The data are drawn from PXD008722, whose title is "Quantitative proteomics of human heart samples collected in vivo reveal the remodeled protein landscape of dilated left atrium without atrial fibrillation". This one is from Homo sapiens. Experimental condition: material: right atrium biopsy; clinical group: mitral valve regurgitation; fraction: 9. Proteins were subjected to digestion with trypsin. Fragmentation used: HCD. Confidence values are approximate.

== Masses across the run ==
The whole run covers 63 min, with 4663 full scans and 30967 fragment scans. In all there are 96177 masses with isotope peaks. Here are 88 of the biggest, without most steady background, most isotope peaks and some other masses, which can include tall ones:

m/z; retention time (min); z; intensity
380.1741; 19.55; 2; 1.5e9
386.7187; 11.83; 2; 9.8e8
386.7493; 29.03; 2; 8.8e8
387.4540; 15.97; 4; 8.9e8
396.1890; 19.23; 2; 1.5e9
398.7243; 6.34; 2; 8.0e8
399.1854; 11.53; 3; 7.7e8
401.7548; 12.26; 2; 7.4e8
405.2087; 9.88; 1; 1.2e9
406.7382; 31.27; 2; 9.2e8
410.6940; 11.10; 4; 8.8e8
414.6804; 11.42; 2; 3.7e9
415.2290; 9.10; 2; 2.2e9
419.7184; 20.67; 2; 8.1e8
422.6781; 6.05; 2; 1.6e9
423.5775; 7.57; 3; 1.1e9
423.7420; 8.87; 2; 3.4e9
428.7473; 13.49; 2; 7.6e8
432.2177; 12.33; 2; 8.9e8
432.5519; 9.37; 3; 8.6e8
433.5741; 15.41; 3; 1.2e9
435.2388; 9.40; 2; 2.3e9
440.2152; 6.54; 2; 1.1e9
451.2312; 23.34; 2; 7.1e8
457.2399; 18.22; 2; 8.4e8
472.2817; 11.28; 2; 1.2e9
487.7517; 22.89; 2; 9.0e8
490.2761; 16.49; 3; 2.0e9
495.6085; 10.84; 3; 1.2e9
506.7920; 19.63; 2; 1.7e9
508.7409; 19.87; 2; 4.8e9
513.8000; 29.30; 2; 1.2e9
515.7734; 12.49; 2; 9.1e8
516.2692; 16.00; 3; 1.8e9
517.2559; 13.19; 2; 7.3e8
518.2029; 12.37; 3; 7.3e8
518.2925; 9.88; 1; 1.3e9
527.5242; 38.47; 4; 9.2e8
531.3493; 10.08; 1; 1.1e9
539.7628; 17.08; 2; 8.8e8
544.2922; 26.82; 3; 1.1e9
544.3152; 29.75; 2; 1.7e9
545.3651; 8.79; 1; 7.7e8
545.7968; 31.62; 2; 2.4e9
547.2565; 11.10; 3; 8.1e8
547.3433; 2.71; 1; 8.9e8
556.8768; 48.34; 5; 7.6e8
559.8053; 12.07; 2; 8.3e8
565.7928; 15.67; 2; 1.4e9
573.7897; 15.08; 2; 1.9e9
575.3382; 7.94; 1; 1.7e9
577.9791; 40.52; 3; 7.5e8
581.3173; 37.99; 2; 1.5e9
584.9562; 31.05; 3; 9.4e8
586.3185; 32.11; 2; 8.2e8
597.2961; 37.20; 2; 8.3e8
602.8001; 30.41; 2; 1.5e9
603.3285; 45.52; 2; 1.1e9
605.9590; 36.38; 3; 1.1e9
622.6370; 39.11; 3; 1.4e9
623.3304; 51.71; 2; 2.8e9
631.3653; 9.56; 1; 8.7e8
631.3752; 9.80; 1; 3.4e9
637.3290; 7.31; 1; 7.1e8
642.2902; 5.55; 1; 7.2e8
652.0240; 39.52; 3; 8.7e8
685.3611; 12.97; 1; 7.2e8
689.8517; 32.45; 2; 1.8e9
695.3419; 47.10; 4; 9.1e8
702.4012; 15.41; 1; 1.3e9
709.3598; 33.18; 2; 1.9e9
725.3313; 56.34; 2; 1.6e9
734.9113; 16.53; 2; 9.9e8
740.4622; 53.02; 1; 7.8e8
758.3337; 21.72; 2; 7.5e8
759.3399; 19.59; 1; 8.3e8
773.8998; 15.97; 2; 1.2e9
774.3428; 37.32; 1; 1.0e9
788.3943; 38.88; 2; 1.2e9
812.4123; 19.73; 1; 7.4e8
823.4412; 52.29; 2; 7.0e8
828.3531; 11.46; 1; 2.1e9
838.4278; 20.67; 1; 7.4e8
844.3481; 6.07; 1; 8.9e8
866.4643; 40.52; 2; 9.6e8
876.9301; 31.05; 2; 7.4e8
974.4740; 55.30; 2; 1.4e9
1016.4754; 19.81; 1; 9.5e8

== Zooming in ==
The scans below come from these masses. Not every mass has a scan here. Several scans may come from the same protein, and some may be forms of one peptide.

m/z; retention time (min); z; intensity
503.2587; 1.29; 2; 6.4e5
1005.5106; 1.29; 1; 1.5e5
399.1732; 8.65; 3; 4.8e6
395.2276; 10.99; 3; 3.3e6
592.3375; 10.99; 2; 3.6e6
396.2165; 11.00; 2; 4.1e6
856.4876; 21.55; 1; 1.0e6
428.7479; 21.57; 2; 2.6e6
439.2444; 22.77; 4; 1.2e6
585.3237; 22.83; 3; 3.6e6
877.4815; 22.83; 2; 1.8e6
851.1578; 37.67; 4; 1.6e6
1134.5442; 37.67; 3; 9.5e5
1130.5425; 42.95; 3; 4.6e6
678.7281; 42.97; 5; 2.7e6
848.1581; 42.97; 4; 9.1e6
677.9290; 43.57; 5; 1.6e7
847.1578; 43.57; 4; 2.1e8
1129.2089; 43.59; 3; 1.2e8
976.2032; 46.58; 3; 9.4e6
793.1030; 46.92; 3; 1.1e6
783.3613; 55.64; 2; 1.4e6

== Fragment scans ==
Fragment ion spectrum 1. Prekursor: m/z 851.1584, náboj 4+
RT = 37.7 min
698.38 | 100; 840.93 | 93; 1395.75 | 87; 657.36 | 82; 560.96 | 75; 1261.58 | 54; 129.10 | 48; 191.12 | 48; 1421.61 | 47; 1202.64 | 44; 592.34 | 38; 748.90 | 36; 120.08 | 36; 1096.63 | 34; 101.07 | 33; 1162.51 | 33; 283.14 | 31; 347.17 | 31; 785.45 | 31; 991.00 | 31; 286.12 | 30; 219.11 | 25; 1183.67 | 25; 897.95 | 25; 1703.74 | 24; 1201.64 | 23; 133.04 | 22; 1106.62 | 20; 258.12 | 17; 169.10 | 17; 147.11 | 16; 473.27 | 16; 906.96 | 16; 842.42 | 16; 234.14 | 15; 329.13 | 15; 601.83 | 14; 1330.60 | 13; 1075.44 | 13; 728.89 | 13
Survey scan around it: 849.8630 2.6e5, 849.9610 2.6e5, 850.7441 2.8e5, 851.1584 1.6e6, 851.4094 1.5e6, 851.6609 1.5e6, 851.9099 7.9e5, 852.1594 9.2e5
Ranked matches:
1) AFQYVETHGEVC[+57.0215]PANW[+15.9949]TPDSPTIKPSPAASK, 0.90
Interpreted peaks:
| m/z | ion |
|---|---|
| 101.07 | imm Q |
| 120.08 | imm F |
| 129.10 | y1-H2O+ |
| 133.04 | imm C(cam) |
| 147.11 | y1+ |
| 169.10 | int PA |
| 191.12 | a2+ |
| 219.11 | b2+ |
| 234.14 | y2+ |
| 283.14 | int PAN |
| 329.13 | int C[+57.0215]PA |
| 347.17 | b3+ |
| 473.27 | y5+ |
| 592.34 | y12++ |
| 657.36 | y7+ |
| 698.38 | y14++ |
| 748.90 | y15++ |
| 785.45 | y8+ |
| 840.93 | y16-H2O++ |
| 897.95 | y17-H2O++ |
| 906.96 | y17++ |
| 991.00 | y19++ |
| 1096.63 | y11+ |
| 1162.51 | b10+ |
| 1183.67 | y12+ |
| 1261.58 | b11+ |
| 1395.75 | y14+ |
| 1421.61 | b12+ |
| 1703.74 | b15+ |

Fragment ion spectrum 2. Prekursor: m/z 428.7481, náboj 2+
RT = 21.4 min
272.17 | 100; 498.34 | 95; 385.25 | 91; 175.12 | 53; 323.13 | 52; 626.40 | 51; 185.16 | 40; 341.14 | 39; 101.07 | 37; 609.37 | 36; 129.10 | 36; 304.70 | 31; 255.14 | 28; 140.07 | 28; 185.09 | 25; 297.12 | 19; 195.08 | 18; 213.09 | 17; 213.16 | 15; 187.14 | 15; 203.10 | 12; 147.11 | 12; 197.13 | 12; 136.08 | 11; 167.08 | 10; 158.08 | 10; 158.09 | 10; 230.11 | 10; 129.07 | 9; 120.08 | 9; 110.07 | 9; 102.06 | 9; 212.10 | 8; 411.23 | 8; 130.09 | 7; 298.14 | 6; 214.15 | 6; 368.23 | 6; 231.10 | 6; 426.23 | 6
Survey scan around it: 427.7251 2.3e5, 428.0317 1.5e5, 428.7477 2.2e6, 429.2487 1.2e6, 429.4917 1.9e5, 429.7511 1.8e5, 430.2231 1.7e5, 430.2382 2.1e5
Ranked matches:
1) ETQILPR, 0.99
Interpreted peaks:
| m/z | ion |
|---|---|
| 101.07 | imm Q |
| 102.06 | a1+ |
| 158.09 | y1-NH3+ |
| 175.12 | y1+ |
| 203.10 | a2+ |
| 212.10 | int TQ-H2O |
| 213.09 | b2-H2O+ |
| 230.11 | int TQ |
| 231.10 | b2+ |
| 255.14 | y2-NH3+ |
| 272.17 | y2+ |
| 341.14 | b3-H2O+ |
| 368.23 | y3-NH3+ |
| 385.25 | y3+ |
| 498.34 | y4+ |
| 609.37 | y5-NH3+ |
| 626.40 | y5+ |

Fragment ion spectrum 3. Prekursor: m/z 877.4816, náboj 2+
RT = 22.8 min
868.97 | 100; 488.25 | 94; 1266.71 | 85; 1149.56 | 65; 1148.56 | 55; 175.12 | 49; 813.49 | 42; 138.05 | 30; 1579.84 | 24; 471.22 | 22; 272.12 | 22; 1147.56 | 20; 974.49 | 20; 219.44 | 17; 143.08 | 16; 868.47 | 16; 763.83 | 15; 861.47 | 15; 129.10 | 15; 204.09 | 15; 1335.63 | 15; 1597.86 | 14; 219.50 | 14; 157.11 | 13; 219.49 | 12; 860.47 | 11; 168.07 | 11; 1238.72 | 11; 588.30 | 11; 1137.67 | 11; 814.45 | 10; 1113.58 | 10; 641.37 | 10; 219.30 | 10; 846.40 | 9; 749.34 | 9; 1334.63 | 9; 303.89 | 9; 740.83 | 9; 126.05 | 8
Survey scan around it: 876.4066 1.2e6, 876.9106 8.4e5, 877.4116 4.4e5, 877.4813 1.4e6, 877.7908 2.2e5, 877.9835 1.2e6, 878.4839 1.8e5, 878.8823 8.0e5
Ranked matches:
1) RKVGAENVAIVEPSER, 0.90
Interpreted peaks:
| m/z | ion |
|---|---|
| 157.11 | y1-H2O+ |
| 175.12 | y1+ |
| 471.22 | y4-NH3+ |
| 488.25 | y4+ |
| 641.37 | b6+ |
| 868.47 | parent-H2O++ |
| 868.97 | parent-NH3++ |
| 1113.58 | y10+ |
| 1137.67 | b11+ |
| 1238.72 | a12+ |
| 1266.71 | b12+ |
| 1579.84 | b15+ |
| 1597.86 | y15+ |

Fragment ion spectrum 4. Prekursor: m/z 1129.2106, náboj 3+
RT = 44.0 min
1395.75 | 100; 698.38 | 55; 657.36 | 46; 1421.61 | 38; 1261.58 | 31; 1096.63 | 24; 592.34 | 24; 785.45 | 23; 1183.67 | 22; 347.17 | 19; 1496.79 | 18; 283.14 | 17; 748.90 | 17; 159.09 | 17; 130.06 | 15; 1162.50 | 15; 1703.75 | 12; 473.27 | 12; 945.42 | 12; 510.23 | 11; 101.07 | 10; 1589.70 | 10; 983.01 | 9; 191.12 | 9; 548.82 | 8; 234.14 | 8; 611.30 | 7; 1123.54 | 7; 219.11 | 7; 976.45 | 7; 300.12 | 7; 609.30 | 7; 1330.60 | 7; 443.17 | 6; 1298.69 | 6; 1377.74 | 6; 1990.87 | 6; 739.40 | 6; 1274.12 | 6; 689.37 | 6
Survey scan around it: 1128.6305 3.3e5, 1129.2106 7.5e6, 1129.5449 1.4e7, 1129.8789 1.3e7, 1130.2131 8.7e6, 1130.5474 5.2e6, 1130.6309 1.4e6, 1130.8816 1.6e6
Relative to scan 1, the neutral mass is about 15.99 Da lighter. Recurring here: that scan's y7+, y8+, y11+, y12+, y12++, y14+, y14++ and y15++. Moved by the same mass, divided by the ion's charge: scan 1's y19++ to 983.01.
Ranked matches:
1) AFQYVETHGEVC[+57.0215]PANWTPDSPTIKPSPAASK, 0.99
Interpreted peaks:
| m/z | ion |
|---|---|
| 101.07 | imm Q |
| 159.09 | imm W |
| 191.12 | a2+ |
| 219.11 | b2+ |
| 234.14 | y2+ |
| 283.14 | int PAN |
| 300.12 | int PDS |
| 347.17 | b3+ |
| 443.17 | int C[+57.0215]PAN |
| 473.27 | y5+ |
| 510.23 | b4+ |
| 548.82 | y11++ |
| 592.34 | y12++ |
| 609.30 | b5+ |
| 611.30 | int PDSPTI |
| 657.36 | y7+ |
| 689.37 | y14-H2O++ |
| 698.38 | y14++ |
| 748.90 | y15++ |
| 785.45 | y8+ |
| 945.42 | b16++ |
| 976.45 | b8+ |
| 983.01 | y19++ |
| 1096.63 | y11+ |
| 1123.54 | parent-NH3+++ |
| 1162.50 | b10+ |
| 1183.67 | y12+ |
| 1261.58 | b11+ |
| 1274.12 | y24++ |
| 1298.69 | y13+ |
| 1377.74 | y14-H2O+ |
| 1395.75 | y14+ |
| 1421.61 | b12+ |
| 1496.79 | y15+ |
| 1589.70 | b14+ |
| 1703.75 | b15+ |
| 1990.87 | b17+ |

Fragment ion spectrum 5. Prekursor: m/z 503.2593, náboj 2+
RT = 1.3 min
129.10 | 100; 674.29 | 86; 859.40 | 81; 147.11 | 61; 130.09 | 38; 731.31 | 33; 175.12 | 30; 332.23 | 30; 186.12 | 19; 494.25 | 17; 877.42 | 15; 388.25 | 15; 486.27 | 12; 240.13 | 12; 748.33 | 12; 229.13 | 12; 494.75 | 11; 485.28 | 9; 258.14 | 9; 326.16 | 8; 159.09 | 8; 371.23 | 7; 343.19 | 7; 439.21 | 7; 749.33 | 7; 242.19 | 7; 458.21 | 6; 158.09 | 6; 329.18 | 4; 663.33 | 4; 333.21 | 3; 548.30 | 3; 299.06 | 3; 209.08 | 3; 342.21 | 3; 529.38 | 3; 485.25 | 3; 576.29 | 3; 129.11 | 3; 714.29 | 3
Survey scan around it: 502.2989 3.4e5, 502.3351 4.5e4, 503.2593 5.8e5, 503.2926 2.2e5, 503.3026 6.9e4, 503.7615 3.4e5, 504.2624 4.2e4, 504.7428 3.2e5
Ranked matches:
1) WRDTDGKK, 0.99
Interpreted peaks:
| m/z | ion |
|---|---|
| 129.10 | y1-H2O+ |
| 130.09 | y1-NH3+ |
| 147.11 | y1+ |
| 159.09 | imm W |
| 186.12 | int GK |
| 326.16 | b2-NH3+ |
| 332.23 | y3+ |
| 343.19 | b2+ |
| 458.21 | b3+ |
| 494.25 | parent-H2O++ |
| 494.75 | parent-NH3++ |
| 548.30 | y5+ |
| 663.33 | y6+ |
| 674.29 | b5+ |
| 714.29 | b6-NH3+ |
| 731.31 | b6+ |
| 859.40 | b7+ |

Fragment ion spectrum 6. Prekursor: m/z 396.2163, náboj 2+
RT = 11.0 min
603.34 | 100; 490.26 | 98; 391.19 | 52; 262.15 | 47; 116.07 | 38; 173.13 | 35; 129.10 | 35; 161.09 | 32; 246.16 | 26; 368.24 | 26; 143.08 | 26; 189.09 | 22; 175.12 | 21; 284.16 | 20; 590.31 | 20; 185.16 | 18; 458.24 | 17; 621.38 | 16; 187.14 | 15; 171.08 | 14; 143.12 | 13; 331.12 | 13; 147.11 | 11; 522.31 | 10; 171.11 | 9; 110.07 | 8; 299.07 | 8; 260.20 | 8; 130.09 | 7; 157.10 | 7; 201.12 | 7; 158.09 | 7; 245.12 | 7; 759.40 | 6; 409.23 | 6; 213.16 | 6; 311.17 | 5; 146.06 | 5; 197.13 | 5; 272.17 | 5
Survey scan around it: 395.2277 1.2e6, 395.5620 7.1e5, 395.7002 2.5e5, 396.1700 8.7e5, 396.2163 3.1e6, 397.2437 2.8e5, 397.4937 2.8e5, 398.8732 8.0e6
Ranked matches:
1) STLVESR, 0.99
Interpreted peaks:
| m/z | ion |
|---|---|
| 158.09 | y1-NH3+ |
| 161.09 | a2+ |
| 171.08 | b2-H2O+ |
| 175.12 | y1+ |
| 185.16 | int LV-CO |
| 189.09 | b2+ |
| 213.16 | int LV |
| 245.12 | y2-NH3+ |
| 262.15 | y2+ |
| 284.16 | b3-H2O+ |
| 391.19 | y3+ |
| 490.26 | y4+ |
| 603.34 | y5+ |

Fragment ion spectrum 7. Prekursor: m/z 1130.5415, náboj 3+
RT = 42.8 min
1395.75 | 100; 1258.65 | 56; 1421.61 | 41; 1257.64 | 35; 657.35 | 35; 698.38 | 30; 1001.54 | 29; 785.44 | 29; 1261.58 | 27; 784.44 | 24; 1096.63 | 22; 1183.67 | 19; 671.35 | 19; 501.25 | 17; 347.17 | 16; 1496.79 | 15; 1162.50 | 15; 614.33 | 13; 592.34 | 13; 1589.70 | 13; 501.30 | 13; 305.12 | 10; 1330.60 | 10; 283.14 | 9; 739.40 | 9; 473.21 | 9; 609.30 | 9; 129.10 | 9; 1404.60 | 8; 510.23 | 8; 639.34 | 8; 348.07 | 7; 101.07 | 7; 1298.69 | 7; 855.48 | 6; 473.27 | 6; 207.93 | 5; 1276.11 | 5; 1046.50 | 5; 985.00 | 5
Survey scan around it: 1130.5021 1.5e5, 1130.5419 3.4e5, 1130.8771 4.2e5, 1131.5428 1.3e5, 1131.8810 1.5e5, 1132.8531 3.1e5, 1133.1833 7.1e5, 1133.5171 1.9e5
Against scan 4, the neutral mass is about 3.99 Da heavier. Shared peaks include that scan's y8+, y11+, y12+, y12++, y13+, y14+, y14++ and y15+. Shifted by that mass, divided by the ion's charge: scan 4's y19++ to 985.00, y24++ to 1276.11.
Ranked matches:
1) AFQYVETHGEVC[+57.0215]PANW[+3.9949]TPDSPTIKPSPAASK, 0.85
2) other, 0.15
Interpreted peaks:
| m/z | ion |
|---|---|
| 101.07 | imm Q |
| 129.10 | y1-H2O+ |
| 283.14 | int PAN |
| 305.12 | int NW[+3.9949] |
| 347.17 | b3+ |
| 473.21 | int PANW[+3.9949] |
| 473.27 | y5+ |
| 510.23 | b4+ |
| 592.34 | y12++ |
| 609.30 | b5+ |
| 639.34 | y7-H2O+ |
| 657.35 | y7+ |
| 698.38 | y14++ |
| 785.44 | y8+ |
| 985.00 | y19++ |
| 1096.63 | y11+ |
| 1162.50 | b10+ |
| 1183.67 | y12+ |
| 1261.58 | b11+ |
| 1276.11 | y24++ |
| 1298.69 | y13+ |
| 1395.75 | y14+ |
| 1421.61 | b12+ |
| 1496.79 | y15+ |
| 1589.70 | b14+ |

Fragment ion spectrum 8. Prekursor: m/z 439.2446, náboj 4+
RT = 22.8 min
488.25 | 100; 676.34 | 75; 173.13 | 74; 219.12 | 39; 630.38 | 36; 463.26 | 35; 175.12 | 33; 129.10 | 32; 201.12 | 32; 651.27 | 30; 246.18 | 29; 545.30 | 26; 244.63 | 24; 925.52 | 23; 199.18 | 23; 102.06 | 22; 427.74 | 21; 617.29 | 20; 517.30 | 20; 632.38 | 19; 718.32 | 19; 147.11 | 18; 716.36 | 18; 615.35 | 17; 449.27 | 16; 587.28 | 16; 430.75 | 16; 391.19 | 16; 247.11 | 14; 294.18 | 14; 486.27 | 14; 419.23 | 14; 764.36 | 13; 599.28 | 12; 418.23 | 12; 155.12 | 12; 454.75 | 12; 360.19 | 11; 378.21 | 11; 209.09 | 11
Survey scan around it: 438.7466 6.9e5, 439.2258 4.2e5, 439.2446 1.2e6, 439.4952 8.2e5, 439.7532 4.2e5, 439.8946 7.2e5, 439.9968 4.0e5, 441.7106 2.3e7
Ranked matches:
1) RKVGAENVAIVEPSER, 0.99
Interpreted peaks:
| m/z | ion |
|---|---|
| 102.06 | imm E |
| 175.12 | y1+ |
| 244.63 | y4++ |
| 378.21 | b7++ |
| 391.19 | y3+ |
| 419.23 | b8-NH3++ |
| 427.74 | b8++ |
| 454.75 | b9-NH3++ |
| 463.26 | b9++ |
| 488.25 | y4+ |
| 599.28 | y5-H2O+ |
| 617.29 | y5+ |
| 716.36 | y6+ |
| 925.52 | b9+ |

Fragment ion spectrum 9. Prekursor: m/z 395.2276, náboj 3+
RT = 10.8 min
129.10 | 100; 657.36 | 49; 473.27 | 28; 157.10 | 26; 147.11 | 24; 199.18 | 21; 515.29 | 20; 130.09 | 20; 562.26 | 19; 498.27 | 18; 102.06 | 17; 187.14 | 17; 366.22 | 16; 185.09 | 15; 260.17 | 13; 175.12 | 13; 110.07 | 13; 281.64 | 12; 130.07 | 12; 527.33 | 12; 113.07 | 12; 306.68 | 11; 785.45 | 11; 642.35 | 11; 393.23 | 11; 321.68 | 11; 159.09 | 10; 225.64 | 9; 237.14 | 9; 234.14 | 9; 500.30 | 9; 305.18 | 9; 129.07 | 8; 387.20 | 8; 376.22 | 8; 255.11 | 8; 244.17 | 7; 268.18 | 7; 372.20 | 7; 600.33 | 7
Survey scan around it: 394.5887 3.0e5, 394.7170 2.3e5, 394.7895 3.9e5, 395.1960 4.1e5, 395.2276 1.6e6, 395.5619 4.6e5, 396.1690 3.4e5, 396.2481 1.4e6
Relative to scan 4, the neutral mass is about 2201.95 Da lighter. Shared peaks include scan 4's y2+, y5+, y7+ and y8+.
Ranked matches:
1) SPTIKPSPAASK, 0.99
Interpreted peaks:
| m/z | ion |
|---|---|
| 129.10 | y1-H2O+ |
| 130.09 | y1-NH3+ |
| 147.11 | y1+ |
| 157.10 | a2+ |
| 185.09 | b2+ |
| 234.14 | y2+ |
| 237.14 | y5++ |
| 305.18 | y3+ |
| 366.22 | y11+++ |
| 376.22 | y4+ |
| 393.23 | y8++ |
| 473.27 | y5+ |
| 500.30 | y10++ |
| 657.36 | y7+ |
| 785.45 | y8+ |

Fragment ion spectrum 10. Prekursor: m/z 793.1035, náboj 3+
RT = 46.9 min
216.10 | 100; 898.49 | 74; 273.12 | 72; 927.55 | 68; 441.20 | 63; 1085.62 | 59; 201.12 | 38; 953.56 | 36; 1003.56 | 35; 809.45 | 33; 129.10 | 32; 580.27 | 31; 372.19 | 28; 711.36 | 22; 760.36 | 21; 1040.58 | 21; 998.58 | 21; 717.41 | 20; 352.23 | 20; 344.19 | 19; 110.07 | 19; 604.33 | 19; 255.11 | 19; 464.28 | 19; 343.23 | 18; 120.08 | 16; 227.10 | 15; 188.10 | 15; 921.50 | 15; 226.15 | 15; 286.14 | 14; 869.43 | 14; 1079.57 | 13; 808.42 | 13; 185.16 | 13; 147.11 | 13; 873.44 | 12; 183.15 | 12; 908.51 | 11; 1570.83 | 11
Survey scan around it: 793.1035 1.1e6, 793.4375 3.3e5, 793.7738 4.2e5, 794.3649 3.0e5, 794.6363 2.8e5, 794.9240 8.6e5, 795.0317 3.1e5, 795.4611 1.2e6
Ranked matches:
1) NTGVPLPKEENISAPLISSSPVK, 0.99
Interpreted peaks:
| m/z | ion |
|---|---|
| 129.10 | y1-H2O+ |
| 147.11 | y1+ |
| 188.10 | a2+ |
| 201.12 | int IS |
| 216.10 | b2+ |
| 226.15 | int PK |
| 255.11 | b3-H2O+ |
| 273.12 | b3+ |
| 343.23 | y3+ |
| 344.19 | a4+ |
| 372.19 | b4+ |
| 464.28 | y9++ |
| 604.33 | y6+ |
| 711.36 | int PKEENI |
| 717.41 | y7+ |
| 898.49 | y17++ |
| 927.55 | y9+ |
| 998.58 | y10+ |
| 1003.56 | y19++ |
| 1085.62 | y11+ |
| 1570.83 | y15+ |

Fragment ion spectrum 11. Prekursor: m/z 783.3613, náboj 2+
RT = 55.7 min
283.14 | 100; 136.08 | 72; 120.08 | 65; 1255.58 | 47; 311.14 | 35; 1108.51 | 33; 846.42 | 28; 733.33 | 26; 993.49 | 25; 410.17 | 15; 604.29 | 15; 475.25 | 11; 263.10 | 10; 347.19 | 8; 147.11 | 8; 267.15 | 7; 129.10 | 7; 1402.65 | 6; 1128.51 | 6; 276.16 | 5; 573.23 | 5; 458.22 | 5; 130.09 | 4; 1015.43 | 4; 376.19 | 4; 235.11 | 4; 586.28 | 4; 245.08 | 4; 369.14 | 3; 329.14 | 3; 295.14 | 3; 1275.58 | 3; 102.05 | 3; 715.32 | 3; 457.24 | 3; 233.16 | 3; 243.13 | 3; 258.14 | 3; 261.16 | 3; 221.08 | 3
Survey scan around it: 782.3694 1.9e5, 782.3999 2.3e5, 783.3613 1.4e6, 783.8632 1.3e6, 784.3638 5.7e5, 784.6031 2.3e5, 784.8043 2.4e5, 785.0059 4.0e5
Ranked matches:
1) YFFDFLEEQAEK, 0.99
Interpreted peaks:
| m/z | ion |
|---|---|
| 102.05 | imm E |
| 120.08 | imm F |
| 129.10 | y1-H2O+ |
| 130.09 | y1-NH3+ |
| 136.08 | imm Y |
| 147.11 | y1+ |
| 233.16 | int FL-CO |
| 235.11 | int FD-CO |
| 243.13 | int LE |
| 258.14 | y2-H2O+ |
| 261.16 | int FL |
| 263.10 | int FD |
| 267.15 | int FF-CO |
| 276.16 | y2+ |
| 283.14 | a2+ |
| 295.14 | int FF |
| 311.14 | b2+ |
| 329.14 | int EQA |
| 347.19 | y3+ |
| 376.19 | int DFL |
| 410.17 | int FFD |
| 457.24 | y4-H2O+ |
| 458.22 | y4-NH3+ |
| 475.25 | y4+ |
| 573.23 | b4+ |
| 586.28 | y5-H2O+ |
| 604.29 | y5+ |
| 715.32 | y6-H2O+ |
| 733.33 | y6+ |
| 846.42 | y7+ |
| 993.49 | y8+ |
| 1108.51 | y9+ |
| 1255.58 | y10+ |
| 1402.65 | y11+ |

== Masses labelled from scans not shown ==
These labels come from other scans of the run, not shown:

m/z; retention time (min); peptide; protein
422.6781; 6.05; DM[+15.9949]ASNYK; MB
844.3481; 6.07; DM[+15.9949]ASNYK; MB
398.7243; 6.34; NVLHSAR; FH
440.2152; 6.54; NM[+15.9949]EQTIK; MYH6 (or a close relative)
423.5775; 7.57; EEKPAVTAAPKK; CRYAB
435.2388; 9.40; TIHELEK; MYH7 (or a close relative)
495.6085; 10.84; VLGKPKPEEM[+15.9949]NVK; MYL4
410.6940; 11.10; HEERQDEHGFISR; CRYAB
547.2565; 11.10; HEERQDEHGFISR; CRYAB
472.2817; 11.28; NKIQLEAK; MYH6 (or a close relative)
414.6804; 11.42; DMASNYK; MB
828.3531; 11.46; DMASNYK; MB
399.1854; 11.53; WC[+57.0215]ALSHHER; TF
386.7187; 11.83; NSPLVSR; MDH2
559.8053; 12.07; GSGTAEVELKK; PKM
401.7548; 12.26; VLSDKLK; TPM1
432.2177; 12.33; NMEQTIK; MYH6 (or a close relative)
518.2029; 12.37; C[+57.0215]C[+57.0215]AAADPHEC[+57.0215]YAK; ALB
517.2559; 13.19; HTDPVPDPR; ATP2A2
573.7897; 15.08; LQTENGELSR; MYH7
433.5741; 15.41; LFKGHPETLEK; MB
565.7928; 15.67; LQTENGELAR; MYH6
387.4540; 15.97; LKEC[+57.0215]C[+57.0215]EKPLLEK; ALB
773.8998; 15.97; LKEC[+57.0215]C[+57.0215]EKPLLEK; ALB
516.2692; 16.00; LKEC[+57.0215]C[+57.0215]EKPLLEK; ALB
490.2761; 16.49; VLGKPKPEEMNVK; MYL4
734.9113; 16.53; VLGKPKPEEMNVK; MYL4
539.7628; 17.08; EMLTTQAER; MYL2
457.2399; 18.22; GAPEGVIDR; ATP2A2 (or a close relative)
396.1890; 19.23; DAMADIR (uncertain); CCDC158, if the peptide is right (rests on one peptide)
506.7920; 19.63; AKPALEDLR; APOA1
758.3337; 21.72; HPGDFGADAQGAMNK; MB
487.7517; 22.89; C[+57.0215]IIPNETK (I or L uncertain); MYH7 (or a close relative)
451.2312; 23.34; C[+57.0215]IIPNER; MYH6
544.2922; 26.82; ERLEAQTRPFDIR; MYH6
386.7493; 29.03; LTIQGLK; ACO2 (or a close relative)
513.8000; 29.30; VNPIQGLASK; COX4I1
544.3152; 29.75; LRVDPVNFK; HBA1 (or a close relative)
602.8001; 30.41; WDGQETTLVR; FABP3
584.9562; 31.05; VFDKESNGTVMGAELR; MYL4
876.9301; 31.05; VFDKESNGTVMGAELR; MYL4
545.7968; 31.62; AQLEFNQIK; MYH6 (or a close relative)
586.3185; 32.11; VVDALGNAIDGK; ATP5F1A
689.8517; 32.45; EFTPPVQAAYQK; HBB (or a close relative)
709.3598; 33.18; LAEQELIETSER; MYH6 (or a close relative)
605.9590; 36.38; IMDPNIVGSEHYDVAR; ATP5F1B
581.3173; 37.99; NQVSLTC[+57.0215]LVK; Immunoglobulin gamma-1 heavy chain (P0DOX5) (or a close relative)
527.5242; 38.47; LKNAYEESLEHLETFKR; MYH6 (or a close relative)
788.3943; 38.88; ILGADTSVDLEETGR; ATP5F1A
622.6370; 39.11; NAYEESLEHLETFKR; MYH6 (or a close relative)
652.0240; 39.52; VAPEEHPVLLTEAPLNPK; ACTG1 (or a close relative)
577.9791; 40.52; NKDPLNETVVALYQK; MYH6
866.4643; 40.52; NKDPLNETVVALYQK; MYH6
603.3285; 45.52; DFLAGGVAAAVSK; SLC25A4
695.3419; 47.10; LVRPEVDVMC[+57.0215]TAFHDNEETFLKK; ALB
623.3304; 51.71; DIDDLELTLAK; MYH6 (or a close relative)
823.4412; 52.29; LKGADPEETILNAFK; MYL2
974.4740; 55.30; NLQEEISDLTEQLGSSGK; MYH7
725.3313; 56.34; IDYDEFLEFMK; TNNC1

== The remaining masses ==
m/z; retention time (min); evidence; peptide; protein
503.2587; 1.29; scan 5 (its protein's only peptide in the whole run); WRDTDGKK; RPL3L (rests on one peptide)
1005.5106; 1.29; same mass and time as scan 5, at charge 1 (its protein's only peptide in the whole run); WRDTDGKK; RPL3L (rests on one peptide)
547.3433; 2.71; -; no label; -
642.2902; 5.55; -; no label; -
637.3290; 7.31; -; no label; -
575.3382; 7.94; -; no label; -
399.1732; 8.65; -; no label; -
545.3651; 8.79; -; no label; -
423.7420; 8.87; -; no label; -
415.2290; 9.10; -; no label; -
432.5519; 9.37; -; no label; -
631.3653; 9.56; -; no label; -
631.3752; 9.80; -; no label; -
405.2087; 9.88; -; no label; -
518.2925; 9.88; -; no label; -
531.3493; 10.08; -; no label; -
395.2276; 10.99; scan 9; SPTIKPSPAASK; PRDX3
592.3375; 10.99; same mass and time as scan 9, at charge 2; SPTIKPSPAASK; PRDX3
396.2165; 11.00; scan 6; STLVESR; MTOR
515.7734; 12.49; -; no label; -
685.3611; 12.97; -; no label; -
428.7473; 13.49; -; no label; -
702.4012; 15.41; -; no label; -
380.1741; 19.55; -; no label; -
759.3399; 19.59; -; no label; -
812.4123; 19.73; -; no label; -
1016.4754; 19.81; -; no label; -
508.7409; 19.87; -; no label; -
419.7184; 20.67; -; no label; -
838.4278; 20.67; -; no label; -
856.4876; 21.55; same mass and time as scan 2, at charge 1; ETQILPR; VPS13C
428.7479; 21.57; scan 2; ETQILPR; VPS13C
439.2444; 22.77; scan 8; RKVGAENVAIVEPSER; SQOR
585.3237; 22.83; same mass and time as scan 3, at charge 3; RKVGAENVAIVEPSER; SQOR
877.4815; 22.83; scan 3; RKVGAENVAIVEPSER; SQOR
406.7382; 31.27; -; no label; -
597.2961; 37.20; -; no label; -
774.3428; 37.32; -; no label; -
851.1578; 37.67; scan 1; AFQYVETHGEVC[+57.0215]PANW[+15.9949]TPDSPTIKPSPAASK; PRDX3
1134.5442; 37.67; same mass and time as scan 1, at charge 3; AFQYVETHGEVC[+57.0215]PANW[+15.9949]TPDSPTIKPSPAASK; PRDX3
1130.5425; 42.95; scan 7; AFQYVETHGEVC[+57.0215]PANW[+3.9949]TPDSPTIKPSPAASK; PRDX3
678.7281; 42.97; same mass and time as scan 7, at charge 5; AFQYVETHGEVC[+57.0215]PANW[+3.9949]TPDSPTIKPSPAASK; PRDX3
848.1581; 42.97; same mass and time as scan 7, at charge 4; AFQYVETHGEVC[+57.0215]PANW[+3.9949]TPDSPTIKPSPAASK; PRDX3
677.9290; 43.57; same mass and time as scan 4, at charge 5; AFQYVETHGEVC[+57.0215]PANWTPDSPTIKPSPAASK; PRDX3
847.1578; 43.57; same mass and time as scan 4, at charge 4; AFQYVETHGEVC[+57.0215]PANWTPDSPTIKPSPAASK; PRDX3
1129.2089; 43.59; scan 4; AFQYVETHGEVC[+57.0215]PANWTPDSPTIKPSPAASK; PRDX3
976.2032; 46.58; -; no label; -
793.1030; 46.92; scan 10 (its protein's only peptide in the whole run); NTGVPLPKEENISAPLISSSPVK; FRMD3 (rests on one peptide)
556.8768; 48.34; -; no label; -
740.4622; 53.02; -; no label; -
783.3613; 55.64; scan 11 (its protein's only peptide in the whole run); YFFDFLEEQAEK; PLXND1 (rests on one peptide)

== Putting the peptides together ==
- Scans 1, 4, 7 and 9: 2 peptides of Thioredoxin-dependent peroxide reductase, mitochondrial (PRDX3, P30048). These scans cover residues 218-248 of its 256 residues.